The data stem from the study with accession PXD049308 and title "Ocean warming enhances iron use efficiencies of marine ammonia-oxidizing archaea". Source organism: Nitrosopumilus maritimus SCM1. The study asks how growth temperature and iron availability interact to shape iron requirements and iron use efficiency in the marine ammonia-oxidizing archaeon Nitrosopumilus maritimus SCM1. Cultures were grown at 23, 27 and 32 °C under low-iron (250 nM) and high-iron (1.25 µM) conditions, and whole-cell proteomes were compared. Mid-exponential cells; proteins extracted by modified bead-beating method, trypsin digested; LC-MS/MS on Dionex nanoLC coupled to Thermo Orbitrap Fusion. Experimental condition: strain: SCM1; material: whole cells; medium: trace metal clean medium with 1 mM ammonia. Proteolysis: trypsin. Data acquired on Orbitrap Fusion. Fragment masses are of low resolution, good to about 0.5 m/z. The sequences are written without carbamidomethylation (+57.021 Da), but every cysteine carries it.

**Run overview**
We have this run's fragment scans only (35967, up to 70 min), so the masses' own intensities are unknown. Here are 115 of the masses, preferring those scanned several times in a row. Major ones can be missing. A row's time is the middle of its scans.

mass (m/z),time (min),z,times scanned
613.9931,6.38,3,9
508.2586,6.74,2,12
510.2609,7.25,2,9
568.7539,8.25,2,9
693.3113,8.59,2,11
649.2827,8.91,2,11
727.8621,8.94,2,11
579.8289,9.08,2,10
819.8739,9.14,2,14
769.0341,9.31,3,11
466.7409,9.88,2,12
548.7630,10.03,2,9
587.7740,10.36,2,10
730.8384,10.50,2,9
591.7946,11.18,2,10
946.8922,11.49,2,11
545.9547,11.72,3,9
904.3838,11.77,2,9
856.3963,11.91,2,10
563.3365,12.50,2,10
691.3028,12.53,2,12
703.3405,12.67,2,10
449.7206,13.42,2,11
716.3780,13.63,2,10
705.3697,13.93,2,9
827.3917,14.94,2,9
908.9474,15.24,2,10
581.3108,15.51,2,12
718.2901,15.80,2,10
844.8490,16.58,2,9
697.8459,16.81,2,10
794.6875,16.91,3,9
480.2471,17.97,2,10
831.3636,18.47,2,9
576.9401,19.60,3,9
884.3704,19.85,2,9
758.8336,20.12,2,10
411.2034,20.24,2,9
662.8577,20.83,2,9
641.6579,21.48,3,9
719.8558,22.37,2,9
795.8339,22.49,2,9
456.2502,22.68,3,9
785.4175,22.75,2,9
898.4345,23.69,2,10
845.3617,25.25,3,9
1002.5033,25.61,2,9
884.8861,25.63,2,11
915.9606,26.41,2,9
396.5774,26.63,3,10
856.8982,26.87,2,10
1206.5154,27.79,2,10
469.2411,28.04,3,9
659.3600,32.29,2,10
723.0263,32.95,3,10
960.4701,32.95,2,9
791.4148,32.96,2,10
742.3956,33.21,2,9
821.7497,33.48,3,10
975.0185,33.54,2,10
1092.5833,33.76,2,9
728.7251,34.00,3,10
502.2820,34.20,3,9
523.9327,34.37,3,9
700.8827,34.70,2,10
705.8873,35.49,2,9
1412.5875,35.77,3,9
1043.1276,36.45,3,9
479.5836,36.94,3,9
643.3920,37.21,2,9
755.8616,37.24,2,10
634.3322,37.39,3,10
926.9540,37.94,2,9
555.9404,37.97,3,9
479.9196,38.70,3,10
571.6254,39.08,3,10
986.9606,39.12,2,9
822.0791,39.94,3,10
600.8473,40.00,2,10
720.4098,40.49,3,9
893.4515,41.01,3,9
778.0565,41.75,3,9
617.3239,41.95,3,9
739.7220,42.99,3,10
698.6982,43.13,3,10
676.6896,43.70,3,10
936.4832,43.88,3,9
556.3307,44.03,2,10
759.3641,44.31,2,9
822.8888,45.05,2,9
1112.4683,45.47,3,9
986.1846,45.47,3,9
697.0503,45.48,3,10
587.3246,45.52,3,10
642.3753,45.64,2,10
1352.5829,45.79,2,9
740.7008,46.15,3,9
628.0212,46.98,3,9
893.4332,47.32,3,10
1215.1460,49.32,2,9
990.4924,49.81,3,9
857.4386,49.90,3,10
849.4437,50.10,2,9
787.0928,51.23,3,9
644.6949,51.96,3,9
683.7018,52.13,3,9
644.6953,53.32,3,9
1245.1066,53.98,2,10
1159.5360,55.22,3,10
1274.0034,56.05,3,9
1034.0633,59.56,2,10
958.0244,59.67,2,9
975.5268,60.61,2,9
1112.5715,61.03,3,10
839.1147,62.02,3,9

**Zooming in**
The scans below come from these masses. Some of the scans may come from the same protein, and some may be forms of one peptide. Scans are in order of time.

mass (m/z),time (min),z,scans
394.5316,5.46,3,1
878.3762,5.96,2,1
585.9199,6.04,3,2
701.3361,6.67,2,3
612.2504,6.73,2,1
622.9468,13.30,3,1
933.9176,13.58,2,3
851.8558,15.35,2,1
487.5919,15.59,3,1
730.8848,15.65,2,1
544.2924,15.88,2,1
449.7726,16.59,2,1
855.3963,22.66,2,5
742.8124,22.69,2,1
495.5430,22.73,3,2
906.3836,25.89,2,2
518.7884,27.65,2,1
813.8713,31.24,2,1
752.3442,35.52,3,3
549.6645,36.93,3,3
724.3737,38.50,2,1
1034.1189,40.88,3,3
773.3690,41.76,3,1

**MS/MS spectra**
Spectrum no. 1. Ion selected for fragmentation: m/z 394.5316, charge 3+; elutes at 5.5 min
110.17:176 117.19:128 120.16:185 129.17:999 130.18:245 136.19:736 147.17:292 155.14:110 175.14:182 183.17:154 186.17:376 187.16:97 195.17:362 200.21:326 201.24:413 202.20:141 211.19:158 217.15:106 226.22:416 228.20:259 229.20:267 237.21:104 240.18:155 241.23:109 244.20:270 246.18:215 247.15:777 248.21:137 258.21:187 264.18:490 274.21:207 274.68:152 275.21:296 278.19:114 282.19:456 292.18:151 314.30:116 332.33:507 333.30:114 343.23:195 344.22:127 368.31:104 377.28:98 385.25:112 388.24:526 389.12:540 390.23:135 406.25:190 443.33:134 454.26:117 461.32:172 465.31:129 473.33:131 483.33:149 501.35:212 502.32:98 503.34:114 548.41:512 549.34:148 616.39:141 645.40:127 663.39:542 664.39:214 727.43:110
Peptide matches: {"QYNIDSEGKK": 0.99}
Source protein: Threonine--tRNA ligase (thrS, A9A2B1)
Identified fragments:
129.17: y1-18
136.19: immonium Y
147.17: y1
258.21: y2-17
264.18: a2
274.21: b2-18
274.68: y5(2+)
292.18: b2
314.30: y3-18
332.33: y3
406.25: b3
443.33: y4-18
454.26: b8(2+)
461.32: y4
501.35: b4-18
548.41: y5
549.34: y5+i
663.39: y6
664.39: y6+i

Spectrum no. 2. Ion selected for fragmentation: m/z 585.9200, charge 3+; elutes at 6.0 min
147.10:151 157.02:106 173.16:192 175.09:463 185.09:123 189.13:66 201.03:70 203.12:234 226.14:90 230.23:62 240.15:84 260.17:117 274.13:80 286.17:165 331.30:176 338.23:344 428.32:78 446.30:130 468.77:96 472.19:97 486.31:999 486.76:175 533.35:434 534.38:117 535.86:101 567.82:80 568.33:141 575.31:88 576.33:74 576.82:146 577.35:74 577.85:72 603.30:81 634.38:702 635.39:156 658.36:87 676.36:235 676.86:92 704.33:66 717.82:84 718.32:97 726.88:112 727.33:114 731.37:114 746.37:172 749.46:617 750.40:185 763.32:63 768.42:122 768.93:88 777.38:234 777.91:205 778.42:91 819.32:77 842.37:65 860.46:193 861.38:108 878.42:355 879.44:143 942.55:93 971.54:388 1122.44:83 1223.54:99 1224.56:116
Peptide matches: {"DSTTKDDDEDTSDALK": 0.99}
Source protein: Threonine--tRNA ligase (thrS, A9A2B1)
Identified fragments:
147.10: y1
175.09: a2
185.09: b2-18
203.12: b2
260.17: y2
286.17: b3-18
331.30: y3
428.32: y4-18
446.30: y4
533.35: y5 or b5
603.30: b11-18(2+) or y11-18(2+)
634.38: y6
635.39: y6+i
676.36: y12(2+)
704.33: b13-18(2+)
717.82: y13-18(2+)
726.88: y13(2+)
731.37: y7-18
746.37: b7-17
749.46: y7
750.40: y7+i
763.32: b7
768.42: y14-18(2+)
777.38: y14(2+)
860.46: y8-18 or b8-18
878.42: y8 or b8
1122.44: b10
1223.54: y11 or b11

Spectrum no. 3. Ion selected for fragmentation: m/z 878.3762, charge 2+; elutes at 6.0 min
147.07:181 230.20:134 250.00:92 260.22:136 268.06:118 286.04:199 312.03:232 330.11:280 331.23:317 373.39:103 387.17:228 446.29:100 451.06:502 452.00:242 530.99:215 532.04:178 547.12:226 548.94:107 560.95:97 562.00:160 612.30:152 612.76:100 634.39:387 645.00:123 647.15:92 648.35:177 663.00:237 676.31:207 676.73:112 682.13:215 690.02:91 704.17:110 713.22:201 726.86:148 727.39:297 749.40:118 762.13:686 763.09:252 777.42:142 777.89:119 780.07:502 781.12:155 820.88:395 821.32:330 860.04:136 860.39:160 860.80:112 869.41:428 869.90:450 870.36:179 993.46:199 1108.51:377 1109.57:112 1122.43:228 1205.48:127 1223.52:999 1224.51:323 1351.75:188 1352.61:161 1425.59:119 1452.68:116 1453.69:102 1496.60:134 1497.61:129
Same neutral mass as scan 2, in a different charge state and at about the same time. Recurring here: scan 2's y2, y3, y4, y6, y7, y12(2+), y13(2+) and y14(2+).
Peptide matches: {"DSTTKDDDEDTSDALK": 0.99}
Source protein: Threonine--tRNA ligase (thrS, A9A2B1)
Identified fragments:
147.07: y1
260.22: y2
286.04: b3-18
331.23: y3
387.17: b4-18
446.29: y4
612.30: y11(2+) or b11(2+)
634.39: y6
648.35: b6
676.31: y12(2+)
726.86: y13(2+)
749.40: y7
777.42: y14(2+)
820.88: y15(2+)
860.39: b8-18 or y8-18
869.41: p-18(2+)
993.46: y9
1108.51: y10
1109.57: y10+i
1122.43: b10
1205.48: b11-18 or y11-18
1223.52: y11
1224.51: y11+i
1351.75: y12
1352.61: y12+i
1425.59: b13
1452.68: y13
1453.69: y13+i
1496.60: b14
1497.61: b14+i

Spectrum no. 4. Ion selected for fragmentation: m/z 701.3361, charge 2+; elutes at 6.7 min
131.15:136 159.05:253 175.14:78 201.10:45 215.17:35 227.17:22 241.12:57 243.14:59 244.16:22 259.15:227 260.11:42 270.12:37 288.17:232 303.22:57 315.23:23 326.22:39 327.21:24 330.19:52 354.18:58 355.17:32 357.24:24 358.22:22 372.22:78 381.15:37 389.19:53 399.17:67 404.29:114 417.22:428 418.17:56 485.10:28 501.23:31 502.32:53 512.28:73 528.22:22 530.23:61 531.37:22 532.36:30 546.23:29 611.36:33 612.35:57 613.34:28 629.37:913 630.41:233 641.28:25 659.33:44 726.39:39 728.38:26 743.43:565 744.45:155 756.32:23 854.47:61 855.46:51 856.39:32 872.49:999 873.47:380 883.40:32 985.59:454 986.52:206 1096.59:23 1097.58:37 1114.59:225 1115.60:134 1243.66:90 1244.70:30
Peptide matches: {"SAEEIENPQTQR": 0.99}
Source protein: Threonine--tRNA ligase (thrS, A9A2B1)
Identified fragments:
131.15: a2
159.05: b2
175.14: y1
270.12: b3-18
288.17: b3
303.22: y2
372.22: y6(2+)
389.19: a4
399.17: b4-18
404.29: y3
417.22: b4
418.17: b4+i
502.32: a5
512.28: b5-18
530.23: b5
531.37: b5+i
532.36: y4
611.36: y5-18
612.35: y5-17
613.34: y5-17+i
629.37: y5
630.41: y5+i
641.28: b6-18
659.33: b6
726.39: y6-17
743.43: y6
744.45: y6+i
756.32: b7-17
854.47: y7-18
872.49: y7
873.47: y7+i
985.59: y8
986.52: y8+i
1096.59: y9-18
1097.58: y9-17
1114.59: y9
1115.60: y9+i
1243.66: y10
1244.70: y10+i

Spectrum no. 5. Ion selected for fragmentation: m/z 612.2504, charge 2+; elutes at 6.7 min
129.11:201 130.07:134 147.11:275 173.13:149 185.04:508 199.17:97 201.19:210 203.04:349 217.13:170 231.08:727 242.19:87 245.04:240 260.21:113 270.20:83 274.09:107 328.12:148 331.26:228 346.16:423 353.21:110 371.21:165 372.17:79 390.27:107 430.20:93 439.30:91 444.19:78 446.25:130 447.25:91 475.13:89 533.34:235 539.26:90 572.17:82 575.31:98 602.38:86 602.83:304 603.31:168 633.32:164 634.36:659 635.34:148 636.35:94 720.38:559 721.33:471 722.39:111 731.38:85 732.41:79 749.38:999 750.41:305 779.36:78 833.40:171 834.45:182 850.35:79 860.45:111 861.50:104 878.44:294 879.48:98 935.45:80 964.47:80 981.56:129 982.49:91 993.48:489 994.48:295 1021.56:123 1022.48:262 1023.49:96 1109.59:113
Compared with scan 3, this peptide measures about 532.25 Da lighter. The peaks in common include scan 3's y1, y2, y3, y4, y6, y7 and y9. Moved by the same mass: scan 3's b14 to 964.47 (b9 here).
Peptide matches: {"DDDEDTSDALK": 0.99}
Source protein: Threonine--tRNA ligase (thrS, A9A2B1)
Identified fragments:
129.11: y1-18
147.11: y1
203.04: a2
231.08: b2
242.19: y2-18
260.21: y2
328.12: b3-18
331.26: y3
346.16: b3
446.25: y4
475.13: b4
533.34: y5
572.17: b5-18
602.83: p-18(2+)
634.36: y6
635.34: y6+i
731.38: y7-18
749.38: y7
750.41: y7+i
860.45: y8-18
878.44: y8
879.48: y8+i
964.47: b9
993.48: y9
994.48: y9+i

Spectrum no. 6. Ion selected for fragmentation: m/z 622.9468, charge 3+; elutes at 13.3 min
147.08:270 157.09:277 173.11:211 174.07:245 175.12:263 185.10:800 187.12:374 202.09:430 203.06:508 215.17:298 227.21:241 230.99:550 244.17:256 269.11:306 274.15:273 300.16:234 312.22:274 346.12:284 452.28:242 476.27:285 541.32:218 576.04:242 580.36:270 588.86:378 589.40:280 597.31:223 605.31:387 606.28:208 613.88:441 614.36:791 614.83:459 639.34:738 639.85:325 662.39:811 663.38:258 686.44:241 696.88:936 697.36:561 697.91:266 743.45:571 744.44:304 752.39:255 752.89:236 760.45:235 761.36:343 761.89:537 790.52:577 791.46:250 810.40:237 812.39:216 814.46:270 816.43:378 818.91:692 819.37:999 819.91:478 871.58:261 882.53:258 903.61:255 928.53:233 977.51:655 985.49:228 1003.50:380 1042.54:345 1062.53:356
Against scan 5, the neutral mass is about 643.33 Da heavier. Shared peaks include scan 5's b2 and b3. Moved by the same mass: scan 5's y2 to 903.61 (y8 here).
Peptide matches: {"DDDEDTSDALKGESTIR": 0.99}
Source protein: Threonine--tRNA ligase (thrS, A9A2B1)
Identified fragments:
157.09: y1-18
175.12: y1
203.06: a2
230.99: b2
346.12: b3
452.28: y8(2+)
476.27: y4
588.86: y11(2+)
605.31: y5
639.34: y12(2+)
662.39: y6
663.38: y6+i
752.39: y14-18(2+)
761.36: y14(2+)
790.52: y7 or b15(2+)
819.37: y15(2+)
903.61: y8

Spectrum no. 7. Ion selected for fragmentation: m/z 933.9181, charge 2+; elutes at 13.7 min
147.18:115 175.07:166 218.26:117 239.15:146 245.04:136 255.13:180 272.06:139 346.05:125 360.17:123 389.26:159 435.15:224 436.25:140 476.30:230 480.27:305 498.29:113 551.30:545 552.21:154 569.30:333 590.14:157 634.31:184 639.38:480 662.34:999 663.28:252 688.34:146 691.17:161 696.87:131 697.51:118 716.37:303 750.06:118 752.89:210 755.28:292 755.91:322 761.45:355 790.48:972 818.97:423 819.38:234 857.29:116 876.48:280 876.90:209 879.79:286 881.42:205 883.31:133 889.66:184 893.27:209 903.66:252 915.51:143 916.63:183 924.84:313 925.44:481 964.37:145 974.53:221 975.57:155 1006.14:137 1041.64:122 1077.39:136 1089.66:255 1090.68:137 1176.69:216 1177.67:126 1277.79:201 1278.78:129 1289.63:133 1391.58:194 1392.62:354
Same neutral mass as scan 6, in a different charge state and at about the same time. The peaks in common include that scan's b3, y1, y4, y6, y8, y12(2+), y14(2+) and y15(2+).
Peptide matches: {"DDDEDTSDALKGESTIR": 0.99}
Source protein: Threonine--tRNA ligase (thrS, A9A2B1)
Identified fragments:
175.07: y1
346.05: b3
389.26: y3
476.30: y4
590.14: b5
639.38: y12(2+)
662.34: y6
691.17: b6
696.87: y13(2+)
761.45: y14(2+)
790.48: y7
818.97: y15(2+)
876.48: y16(2+)
893.27: b8
903.66: y8
924.84: p-18(2+)
964.37: b9
974.53: y9
975.57: y9+i
1077.39: b10
1089.66: y10
1090.68: y10+i
1176.69: y11
1177.67: y11+i
1277.79: y12
1278.78: y12+i
1391.58: b13
1392.62: y13

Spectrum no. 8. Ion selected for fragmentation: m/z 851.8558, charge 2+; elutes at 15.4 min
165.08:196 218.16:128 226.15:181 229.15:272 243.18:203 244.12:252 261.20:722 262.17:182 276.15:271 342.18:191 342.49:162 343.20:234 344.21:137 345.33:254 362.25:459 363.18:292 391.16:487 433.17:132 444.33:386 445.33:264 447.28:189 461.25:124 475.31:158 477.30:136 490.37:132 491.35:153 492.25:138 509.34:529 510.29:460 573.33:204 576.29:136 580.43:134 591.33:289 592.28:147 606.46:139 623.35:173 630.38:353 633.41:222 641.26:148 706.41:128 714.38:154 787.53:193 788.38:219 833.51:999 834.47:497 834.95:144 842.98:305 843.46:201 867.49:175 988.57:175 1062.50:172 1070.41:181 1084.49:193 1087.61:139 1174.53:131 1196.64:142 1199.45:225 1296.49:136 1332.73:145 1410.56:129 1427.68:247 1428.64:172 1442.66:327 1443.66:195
Peptide matches: not identified

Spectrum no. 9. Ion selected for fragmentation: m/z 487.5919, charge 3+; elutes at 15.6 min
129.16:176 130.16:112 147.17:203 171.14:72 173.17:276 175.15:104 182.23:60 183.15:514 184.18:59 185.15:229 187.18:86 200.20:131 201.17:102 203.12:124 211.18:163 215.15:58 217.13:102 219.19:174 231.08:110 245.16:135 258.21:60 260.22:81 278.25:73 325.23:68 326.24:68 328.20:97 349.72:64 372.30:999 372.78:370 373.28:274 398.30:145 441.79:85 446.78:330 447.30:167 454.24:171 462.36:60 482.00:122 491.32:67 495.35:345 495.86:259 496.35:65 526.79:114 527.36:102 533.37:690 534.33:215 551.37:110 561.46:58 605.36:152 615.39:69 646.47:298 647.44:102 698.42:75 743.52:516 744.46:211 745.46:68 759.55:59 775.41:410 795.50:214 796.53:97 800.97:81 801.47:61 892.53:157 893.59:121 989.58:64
Peptide matches: {"QVDEPPPHVALMK": 0.99}
Source protein: Threonine--tRNA ligase (thrS, A9A2B1)
Identified fragments:
129.16: y1-18
147.17: y1
200.20: a2
211.18: b2-17
260.22: y2-18
278.25: y2
326.24: b3-17
349.72: y6(2+)
398.30: y7(2+)
441.79: b8-18(2+)
446.78: y8(2+)
454.24: b4-18
462.36: y4
482.00: p-18(3+)
491.32: b9-18(2+)
495.35: y9(2+)
526.79: b10-18(2+)
561.46: y5
698.42: y6
795.50: y7
796.53: y7+i
892.53: y8
989.58: y9

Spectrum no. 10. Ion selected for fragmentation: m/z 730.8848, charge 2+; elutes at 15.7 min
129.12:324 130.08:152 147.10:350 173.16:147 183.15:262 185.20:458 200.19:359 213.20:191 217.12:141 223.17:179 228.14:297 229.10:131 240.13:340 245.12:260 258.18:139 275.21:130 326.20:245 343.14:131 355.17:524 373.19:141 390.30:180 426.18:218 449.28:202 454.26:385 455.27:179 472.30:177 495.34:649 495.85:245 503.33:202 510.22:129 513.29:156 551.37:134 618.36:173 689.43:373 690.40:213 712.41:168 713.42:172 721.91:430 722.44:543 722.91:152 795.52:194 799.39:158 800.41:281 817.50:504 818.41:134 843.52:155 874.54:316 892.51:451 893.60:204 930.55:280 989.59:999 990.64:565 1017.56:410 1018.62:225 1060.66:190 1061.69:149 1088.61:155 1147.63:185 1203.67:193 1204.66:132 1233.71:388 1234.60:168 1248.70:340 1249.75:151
The same neutral mass as scan 9, at another charge and at about the same time. The peaks in common include scan 9's y1, y7, y8, y9 and y9(2+).
Peptide matches: {"QVDEPPPHVALMK": 0.99}
Source protein: Threonine--tRNA ligase (thrS, A9A2B1)
Identified fragments:
129.12: y1-18
147.10: y1
200.19: a2
228.14: b2
326.20: b3-17
343.14: b3
373.19: y3-18
454.26: b4-18
472.30: b4
495.34: y9(2+)
721.91: p-18(2+)
795.52: y7
892.51: y8
893.60: y8+i
989.59: y9
990.64: y9+i
1233.71: y11
1234.60: y11+i

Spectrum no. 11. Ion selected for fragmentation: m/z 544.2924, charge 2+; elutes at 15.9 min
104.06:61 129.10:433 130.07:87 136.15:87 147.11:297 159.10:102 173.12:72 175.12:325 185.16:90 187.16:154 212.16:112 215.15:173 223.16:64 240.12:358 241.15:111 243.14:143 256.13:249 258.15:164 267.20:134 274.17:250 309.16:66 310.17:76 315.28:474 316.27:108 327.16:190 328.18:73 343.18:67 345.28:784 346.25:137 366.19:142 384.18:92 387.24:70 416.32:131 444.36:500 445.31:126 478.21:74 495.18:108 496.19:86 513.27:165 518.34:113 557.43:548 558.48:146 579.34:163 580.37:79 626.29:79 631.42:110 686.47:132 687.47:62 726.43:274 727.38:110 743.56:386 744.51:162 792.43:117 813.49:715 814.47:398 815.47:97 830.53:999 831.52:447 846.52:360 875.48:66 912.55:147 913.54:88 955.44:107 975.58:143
Peptide matches: {"EQSGELVGLR": 0.99}
Source protein: Threonine--tRNA ligase (thrS, A9A2B1)
Identified fragments:
175.12: y1
240.12: b2-18
258.15: b2
327.16: b3-18
345.28: y3
384.18: b4-18
444.36: y4
445.31: y4+i
513.27: b5-18
557.43: y5
558.48: y5+i
626.29: b6-18
686.47: y6
687.47: y6+i
726.43: y7-17 or b7-17
743.56: y7
744.51: y7+i
813.49: y8-17
814.47: y8-17+i
830.53: y8
831.52: y8+i

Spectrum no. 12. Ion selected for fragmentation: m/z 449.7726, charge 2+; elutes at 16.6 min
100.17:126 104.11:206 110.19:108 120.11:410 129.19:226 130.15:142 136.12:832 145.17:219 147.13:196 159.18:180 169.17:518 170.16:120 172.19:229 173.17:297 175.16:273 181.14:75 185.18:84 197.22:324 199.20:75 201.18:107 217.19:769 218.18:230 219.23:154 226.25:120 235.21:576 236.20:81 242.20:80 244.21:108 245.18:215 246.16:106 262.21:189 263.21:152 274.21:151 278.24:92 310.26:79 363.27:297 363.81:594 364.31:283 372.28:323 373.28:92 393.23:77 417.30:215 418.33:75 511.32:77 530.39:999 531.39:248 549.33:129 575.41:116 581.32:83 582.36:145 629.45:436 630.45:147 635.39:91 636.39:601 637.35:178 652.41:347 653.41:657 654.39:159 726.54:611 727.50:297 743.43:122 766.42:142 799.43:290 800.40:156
Peptide matches: {"ATPVLLER": 0.99}
Source protein: Uncharacterized protein (Nmar_0466, A9A176)
Identified fragments:
145.17: a2
173.17: b2
175.16: y1
242.20: a3
363.81: y6(2+)
417.30: y3
418.33: y3+i
530.39: y4
531.39: y4+i
629.45: y5
630.45: y5+i
726.54: y6
727.50: y6+i

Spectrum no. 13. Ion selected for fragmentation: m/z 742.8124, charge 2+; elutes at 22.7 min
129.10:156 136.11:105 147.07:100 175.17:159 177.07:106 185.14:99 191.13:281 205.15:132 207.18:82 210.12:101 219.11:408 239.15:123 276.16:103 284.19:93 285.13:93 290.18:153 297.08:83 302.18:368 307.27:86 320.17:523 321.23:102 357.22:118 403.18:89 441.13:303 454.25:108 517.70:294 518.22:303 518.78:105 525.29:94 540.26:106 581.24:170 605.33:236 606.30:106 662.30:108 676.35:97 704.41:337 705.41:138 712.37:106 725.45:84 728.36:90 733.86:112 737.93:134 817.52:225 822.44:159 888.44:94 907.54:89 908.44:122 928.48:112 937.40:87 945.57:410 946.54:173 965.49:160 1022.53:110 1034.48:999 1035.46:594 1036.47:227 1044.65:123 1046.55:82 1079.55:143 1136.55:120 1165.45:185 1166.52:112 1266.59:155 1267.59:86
Peptide matches: {"AFTMPDCHAFCK": 0.99}
Source protein: Threonine--tRNA ligase (thrS, A9A2B1)
Identified fragments:
129.10: y1-18
147.07: y1
191.13: a2
219.11: b2
290.18: y2-17
302.18: b3-18
307.27: y2
320.17: b3
454.25: y3
517.70: y8(2+)
525.29: y4
662.30: y5
733.86: p-18(2+)
822.44: y6
937.40: y7
1034.48: y8
1035.46: y8+i
1165.45: y9
1166.52: y9+i
1266.59: y10
1267.59: y10+i

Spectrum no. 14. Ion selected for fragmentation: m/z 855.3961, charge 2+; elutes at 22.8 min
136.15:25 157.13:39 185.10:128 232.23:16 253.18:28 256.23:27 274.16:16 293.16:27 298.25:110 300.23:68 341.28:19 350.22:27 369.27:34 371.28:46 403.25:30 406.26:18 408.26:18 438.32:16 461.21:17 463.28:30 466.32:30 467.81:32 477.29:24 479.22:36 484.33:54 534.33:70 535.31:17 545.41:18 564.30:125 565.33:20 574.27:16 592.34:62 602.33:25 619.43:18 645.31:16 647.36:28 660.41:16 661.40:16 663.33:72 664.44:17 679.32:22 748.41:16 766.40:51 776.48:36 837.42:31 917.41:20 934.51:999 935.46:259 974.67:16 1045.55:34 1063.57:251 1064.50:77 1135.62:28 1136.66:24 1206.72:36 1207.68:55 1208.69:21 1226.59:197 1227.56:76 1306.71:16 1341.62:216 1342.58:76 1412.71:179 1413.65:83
Peptide matches: {"LAIADYEPASDSGNMR": 0.99}
Source protein: Threonine--tRNA ligase (thrS, A9A2B1)
Identified fragments:
136.15: immonium Y
185.10: b2
298.25: b3
369.27: b4
403.25: y3-17
466.32: b5-18
467.81: y9(2+)
477.29: y4
484.33: b5
564.30: y5
565.33: y5+i
647.36: b6
679.32: y6
766.40: y7
776.48: b7
837.42: y8
934.51: y9
935.46: y9+i
1045.55: y10-18
1063.57: y10
1064.50: y10+i
1226.59: y11
1227.56: y11+i
1341.62: y12
1342.58: y12+i
1412.71: y13
1413.65: y13+i

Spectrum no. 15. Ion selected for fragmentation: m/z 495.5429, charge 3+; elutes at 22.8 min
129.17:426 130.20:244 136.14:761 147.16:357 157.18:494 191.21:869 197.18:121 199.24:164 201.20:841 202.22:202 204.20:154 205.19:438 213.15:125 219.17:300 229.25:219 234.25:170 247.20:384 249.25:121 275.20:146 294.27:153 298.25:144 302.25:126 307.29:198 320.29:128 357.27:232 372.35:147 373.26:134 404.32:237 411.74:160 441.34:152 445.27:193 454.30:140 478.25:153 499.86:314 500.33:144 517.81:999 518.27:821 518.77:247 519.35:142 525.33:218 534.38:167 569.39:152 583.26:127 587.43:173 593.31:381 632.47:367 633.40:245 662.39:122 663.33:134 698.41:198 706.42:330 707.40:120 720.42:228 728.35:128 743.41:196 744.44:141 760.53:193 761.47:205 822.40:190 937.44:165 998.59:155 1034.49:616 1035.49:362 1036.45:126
Same neutral mass as scan 13, in a different charge state and at about the same time. The peaks in common include scan 13's y2, y3, y4, y5, y6, y7, y8 and y8(2+).
Peptide matches: {"AFTMPDCHAFCK": 0.99}
Source protein: Threonine--tRNA ligase (thrS, A9A2B1)
Identified fragments:
129.17: y1-18
147.16: y1
191.21: a2
201.20: b2-18
219.17: b2
302.25: b3-18
307.29: y2
320.29: b3
411.74: y6(2+)
454.30: y3
517.81: y8(2+)
525.33: y4
583.26: y9(2+)
662.39: y5
663.33: b6
822.40: y6
937.44: y7
1034.49: y8
1035.49: y8+i

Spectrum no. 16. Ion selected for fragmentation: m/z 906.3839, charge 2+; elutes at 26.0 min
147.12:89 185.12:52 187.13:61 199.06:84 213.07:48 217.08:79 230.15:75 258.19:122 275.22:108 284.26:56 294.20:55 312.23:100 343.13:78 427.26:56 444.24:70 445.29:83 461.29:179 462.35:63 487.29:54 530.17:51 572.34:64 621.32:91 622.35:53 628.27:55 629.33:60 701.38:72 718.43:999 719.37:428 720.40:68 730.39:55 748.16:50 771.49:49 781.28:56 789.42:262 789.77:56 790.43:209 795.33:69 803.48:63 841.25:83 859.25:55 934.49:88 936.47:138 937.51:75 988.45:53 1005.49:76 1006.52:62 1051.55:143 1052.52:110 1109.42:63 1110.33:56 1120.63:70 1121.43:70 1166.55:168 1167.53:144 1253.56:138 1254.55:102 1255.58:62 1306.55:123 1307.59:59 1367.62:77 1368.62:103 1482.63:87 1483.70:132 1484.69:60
Peptide matches: {"ESIDNSDDFAPCWQK": 0.99}
Source protein: Uncharacterized protein (Nmar_0466, A9A176)
Identified fragments:
147.12: y1
199.06: b2-18
217.08: b2
258.19: y2-17
275.22: y2
312.23: b3-18
427.26: b4-18
444.24: y3-17
445.29: b4
461.29: y3
462.35: y3+i
621.32: y4
628.27: b6-18
629.33: b6-17
701.38: y5-17
718.43: y5
719.37: y5+i
771.49: y6-18
789.42: y6
859.25: b8-17
936.47: y7
937.51: y7+i
1005.49: b9-18
1051.55: y8
1052.52: y8+i
1166.55: y9
1167.53: y9+i
1253.56: y10
1254.55: y10+i
1367.62: y11
1482.63: y12

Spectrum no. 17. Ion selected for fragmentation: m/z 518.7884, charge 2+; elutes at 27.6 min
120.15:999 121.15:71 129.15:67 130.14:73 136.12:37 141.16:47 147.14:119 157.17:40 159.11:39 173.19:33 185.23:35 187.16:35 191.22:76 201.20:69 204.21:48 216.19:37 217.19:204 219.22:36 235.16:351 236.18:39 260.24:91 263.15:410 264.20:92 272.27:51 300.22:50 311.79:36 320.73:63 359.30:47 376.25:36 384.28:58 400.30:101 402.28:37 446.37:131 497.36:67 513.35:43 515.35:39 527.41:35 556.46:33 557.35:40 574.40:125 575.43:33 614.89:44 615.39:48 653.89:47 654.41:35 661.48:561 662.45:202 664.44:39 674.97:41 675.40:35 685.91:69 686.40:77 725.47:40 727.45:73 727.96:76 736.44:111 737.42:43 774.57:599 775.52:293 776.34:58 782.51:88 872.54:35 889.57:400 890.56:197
Peptide matches: {"FDLSQSVLK": 0.99}
Source protein: Threonine--tRNA ligase (thrS, A9A2B1)
Identified fragments:
129.15: y1-18
130.14: y1-17
147.14: y1
235.16: a2
260.24: y2
263.15: b2
359.30: y3
376.25: b3
446.37: y4
556.46: y5-18
557.35: y5-17
574.40: y5
575.43: y5+i
661.48: y6
662.45: y6+i
774.57: y7
775.52: y7+i
889.57: y8
890.56: b8

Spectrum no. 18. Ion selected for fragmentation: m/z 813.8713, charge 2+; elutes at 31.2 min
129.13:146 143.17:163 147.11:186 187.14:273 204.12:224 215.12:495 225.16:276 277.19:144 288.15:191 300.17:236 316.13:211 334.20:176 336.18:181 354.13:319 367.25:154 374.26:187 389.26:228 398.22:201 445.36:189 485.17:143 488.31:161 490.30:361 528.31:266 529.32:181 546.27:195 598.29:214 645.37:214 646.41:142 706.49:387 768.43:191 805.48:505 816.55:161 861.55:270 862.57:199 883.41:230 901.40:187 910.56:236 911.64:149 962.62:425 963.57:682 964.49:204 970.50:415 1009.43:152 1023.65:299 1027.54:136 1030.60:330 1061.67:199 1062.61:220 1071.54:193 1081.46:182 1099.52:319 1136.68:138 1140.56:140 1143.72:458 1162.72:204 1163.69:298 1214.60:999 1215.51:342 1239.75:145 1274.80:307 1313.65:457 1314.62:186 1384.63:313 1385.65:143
Peptide matches: {"ELGIDESDYDMAIR": 0.99}
Source protein: Threonine--tRNA ligase (thrS, A9A2B1)
Identified fragments:
215.12: a2
225.16: b2-18
288.15: y2
300.17: b3
490.30: y4
528.31: b5
768.43: y6
883.41: y7
970.50: y8
1081.46: y9-18
1099.52: y9
1214.60: y10
1215.51: y10+i
1384.63: y12
1385.65: y12+i

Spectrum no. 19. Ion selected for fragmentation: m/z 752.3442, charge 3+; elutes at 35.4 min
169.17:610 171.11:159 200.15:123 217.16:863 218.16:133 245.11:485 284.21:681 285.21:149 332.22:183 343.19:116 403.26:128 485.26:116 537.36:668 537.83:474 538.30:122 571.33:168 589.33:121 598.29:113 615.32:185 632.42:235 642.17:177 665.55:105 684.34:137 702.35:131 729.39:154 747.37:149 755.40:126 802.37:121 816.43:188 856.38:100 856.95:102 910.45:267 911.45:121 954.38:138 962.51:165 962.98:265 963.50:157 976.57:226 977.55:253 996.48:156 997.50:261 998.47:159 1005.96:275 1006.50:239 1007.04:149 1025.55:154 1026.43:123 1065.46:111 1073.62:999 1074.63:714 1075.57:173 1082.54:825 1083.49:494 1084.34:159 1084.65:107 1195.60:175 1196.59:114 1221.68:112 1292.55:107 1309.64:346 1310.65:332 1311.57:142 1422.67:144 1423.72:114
Peptide matches: {"IMSPDGTMINIGDYDFSNHK": 0.99}
Source protein: Threonine--tRNA ligase (thrS, A9A2B1)
Identified fragments:
217.16: a2
245.11: b2
284.21: y2
332.22: b3
485.26: y4
571.33: y15(3+)
589.33: y10-18(2+)
598.29: y10(2+)
615.32: y5-17
632.42: y5
642.17: y17(3+)
684.34: b7-18
702.35: b7
729.39: y6-18
747.37: y6
856.38: y15(2+)
910.45: y7
911.45: y7+i
962.51: y17(2+)
977.55: b18-18(2+)
1005.96: y18(2+)
1025.55: y8
1026.43: y8+i
1065.46: y9-17
1082.54: y9
1083.49: y9+i
1195.60: y10
1196.59: y10+i
1292.55: y11-17
1309.64: y11
1310.65: y11+i
1422.67: y12
1423.72: y12+i

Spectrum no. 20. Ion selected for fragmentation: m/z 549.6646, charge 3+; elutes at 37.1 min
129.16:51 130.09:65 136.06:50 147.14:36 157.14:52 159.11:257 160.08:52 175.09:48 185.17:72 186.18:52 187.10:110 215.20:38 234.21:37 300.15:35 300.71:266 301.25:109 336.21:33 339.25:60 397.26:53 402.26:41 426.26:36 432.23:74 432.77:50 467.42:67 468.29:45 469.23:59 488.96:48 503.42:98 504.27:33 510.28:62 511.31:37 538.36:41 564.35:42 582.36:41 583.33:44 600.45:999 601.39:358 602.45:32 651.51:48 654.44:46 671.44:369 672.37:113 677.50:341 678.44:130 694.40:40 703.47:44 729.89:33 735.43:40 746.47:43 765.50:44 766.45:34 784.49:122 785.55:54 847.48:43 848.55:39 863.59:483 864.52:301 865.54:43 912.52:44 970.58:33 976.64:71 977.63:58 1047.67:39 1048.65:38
Peptide matches: {"KPQLPLWLAPTQVR": 0.99}
Source protein: Threonine--tRNA ligase (thrS, A9A2B1)
Identified fragments:
157.14: y1-18
159.11: immonium W
175.09: y1
234.21: b4(2+)
300.71: y5(2+)
339.25: b6(2+)
402.26: y3
467.42: b4
488.96: b8(2+)
503.42: y4
504.27: y4+i
600.45: y5
601.39: y5+i
654.44: y6-17
671.44: y6
672.37: y6+i
677.50: b6
678.44: b6+i
784.49: y7
785.55: y7+i
863.59: b7
864.52: b7+i
970.58: y8
976.64: b8
1047.67: b9

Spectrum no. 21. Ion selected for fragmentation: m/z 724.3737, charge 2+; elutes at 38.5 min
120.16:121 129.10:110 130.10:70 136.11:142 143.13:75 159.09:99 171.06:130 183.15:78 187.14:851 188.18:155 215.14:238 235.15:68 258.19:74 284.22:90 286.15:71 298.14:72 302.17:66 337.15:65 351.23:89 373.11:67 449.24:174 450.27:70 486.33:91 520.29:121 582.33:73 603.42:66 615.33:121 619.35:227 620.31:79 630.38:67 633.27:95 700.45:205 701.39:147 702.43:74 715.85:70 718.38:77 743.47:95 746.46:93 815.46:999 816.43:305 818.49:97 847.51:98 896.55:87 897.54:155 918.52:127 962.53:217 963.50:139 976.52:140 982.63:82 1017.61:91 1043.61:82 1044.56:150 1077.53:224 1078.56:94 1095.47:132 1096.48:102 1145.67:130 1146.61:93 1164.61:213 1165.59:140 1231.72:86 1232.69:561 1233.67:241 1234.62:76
Peptide matches: {"LGLSDFPVGLGGCR": 0.99}
Source protein: Uncharacterized protein (Nmar_0466, A9A176)
Identified fragments:
120.16: immonium F
143.13: a2
171.06: b2
284.22: b3
449.24: y4
450.27: y4+i
486.33: b5
615.33: b6-18
619.35: y6
620.31: y6+i
630.38: y12-18(2+)
633.27: b6
718.38: y7
815.46: y8
816.43: y8+i
962.53: y9
963.50: y9+i
1077.53: y10
1078.56: y10+i
1164.61: y11
1165.59: y11+i

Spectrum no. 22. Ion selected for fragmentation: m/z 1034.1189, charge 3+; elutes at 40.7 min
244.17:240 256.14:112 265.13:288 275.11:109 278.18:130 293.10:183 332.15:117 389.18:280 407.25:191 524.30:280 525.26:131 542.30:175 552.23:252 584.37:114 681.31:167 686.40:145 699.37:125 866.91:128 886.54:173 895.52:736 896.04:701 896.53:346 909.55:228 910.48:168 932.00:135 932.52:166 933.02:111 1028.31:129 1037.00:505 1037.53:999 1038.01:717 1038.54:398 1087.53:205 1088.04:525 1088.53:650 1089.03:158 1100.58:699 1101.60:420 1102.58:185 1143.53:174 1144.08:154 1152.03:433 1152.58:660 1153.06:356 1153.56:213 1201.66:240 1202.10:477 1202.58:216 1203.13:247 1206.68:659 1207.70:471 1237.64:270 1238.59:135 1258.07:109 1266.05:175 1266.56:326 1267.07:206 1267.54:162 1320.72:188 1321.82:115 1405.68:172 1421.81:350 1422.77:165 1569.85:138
Peptide matches: {"EYGGYEVETPIMYDSEHPSMVSYFNR": 0.90}
Source protein: Threonine--tRNA ligase (thrS, A9A2B1)
Identified fragments:
265.13: a2
275.11: b2-18
293.10: b2
332.15: b3-18
389.18: b4-18
407.25: b4
552.23: b5-18
681.31: b6-18
686.40: y5
699.37: b6
932.00: y15(2+)
1037.00: y17(2+)
1087.53: y18(2+)
1100.58: y9
1101.60: y9+i
1152.03: y19(2+)
1201.66: y20(2+)
1237.64: y10
1266.56: y21(2+)

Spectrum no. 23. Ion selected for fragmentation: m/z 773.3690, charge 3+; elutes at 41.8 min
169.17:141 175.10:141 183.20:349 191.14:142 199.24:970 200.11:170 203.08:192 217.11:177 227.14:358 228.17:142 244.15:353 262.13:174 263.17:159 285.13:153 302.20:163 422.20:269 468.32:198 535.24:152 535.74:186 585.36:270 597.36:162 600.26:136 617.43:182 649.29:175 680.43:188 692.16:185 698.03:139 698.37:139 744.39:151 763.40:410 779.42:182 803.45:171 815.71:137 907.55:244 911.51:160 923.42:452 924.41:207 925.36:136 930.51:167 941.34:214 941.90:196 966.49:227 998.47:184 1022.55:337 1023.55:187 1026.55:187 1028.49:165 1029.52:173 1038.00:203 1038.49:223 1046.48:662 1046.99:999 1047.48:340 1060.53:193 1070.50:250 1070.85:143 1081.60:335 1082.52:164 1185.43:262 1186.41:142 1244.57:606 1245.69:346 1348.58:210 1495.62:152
Peptide matches: {"IIPLKEEFYDFCNNLCDK": 0.99}
Source protein: Threonine--tRNA ligase (thrS, A9A2B1)
Identified fragments:
199.24: a2
227.14: b2
244.15: y2-18
262.13: y2
422.20: y3
535.24: y4
535.74: y8(2+)
649.29: y5
698.37: b11(2+) or y16(3+)
763.40: y6
923.42: y7
924.41: y7+i
941.34: y14(2+)
1046.48: y16(2+)
1070.50: y8
1185.43: y9
1186.41: y9+i
1348.58: y10
1495.62: y11

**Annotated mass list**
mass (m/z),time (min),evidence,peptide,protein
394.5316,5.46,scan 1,QYNIDSEGKK,thrS
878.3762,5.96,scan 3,DSTTKDDDEDTSDALK,thrS
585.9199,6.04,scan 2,DSTTKDDDEDTSDALK,thrS
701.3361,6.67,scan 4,SAEEIENPQTQR,thrS
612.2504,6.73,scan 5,DDDEDTSDALK,thrS
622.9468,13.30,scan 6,DDDEDTSDALKGESTIR,thrS
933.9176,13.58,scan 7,DDDEDTSDALKGESTIR,thrS
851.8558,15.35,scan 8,unknown,-
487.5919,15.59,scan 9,QVDEPPPHVALMK,thrS
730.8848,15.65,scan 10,QVDEPPPHVALMK,thrS
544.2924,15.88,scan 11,EQSGELVGLR,thrS
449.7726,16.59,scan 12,ATPVLLER,Uncharacterized protein (A9A176)
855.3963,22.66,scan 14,LAIADYEPASDSGNMR,thrS
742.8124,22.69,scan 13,AFTMPDCHAFCK,thrS
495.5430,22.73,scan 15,AFTMPDCHAFCK,thrS
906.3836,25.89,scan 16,ESIDNSDDFAPCWQK,Uncharacterized protein (A9A176)
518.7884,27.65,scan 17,FDLSQSVLK,thrS
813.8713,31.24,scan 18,ELGIDESDYDMAIR,thrS
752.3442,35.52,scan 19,IMSPDGTMINIGDYDFSNHK,thrS
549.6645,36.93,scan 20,KPQLPLWLAPTQVR,thrS
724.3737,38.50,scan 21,LGLSDFPVGLGGCR,Uncharacterized protein (A9A176)
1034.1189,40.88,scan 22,EYGGYEVETPIMYDSEHPSMVSYFNR,thrS
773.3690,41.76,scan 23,IIPLKEEFYDFCNNLCDK,thrS

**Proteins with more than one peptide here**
- Scans 1, 2, 3, 4, 5, 6, 7, 9, 10, 11, 13, 14, 15, 17, 18, 19, 20, 22 and 23: 15 peptides of Threonine--tRNA ligase (thrS, A9A2B1). These scans cover residues 22-33, 136-157, 162-181, 196-208, 210-225, 247-272, 277-286, 326-335, 339-350, 363-385 and 497-528 of its 621 residues.
- Scans 12, 16 and 21: 3 peptides of Uncharacterized protein (Nmar_0466, A9A176). These scans cover residues 10-23, 122-136 and 187-194 of its 293 residues.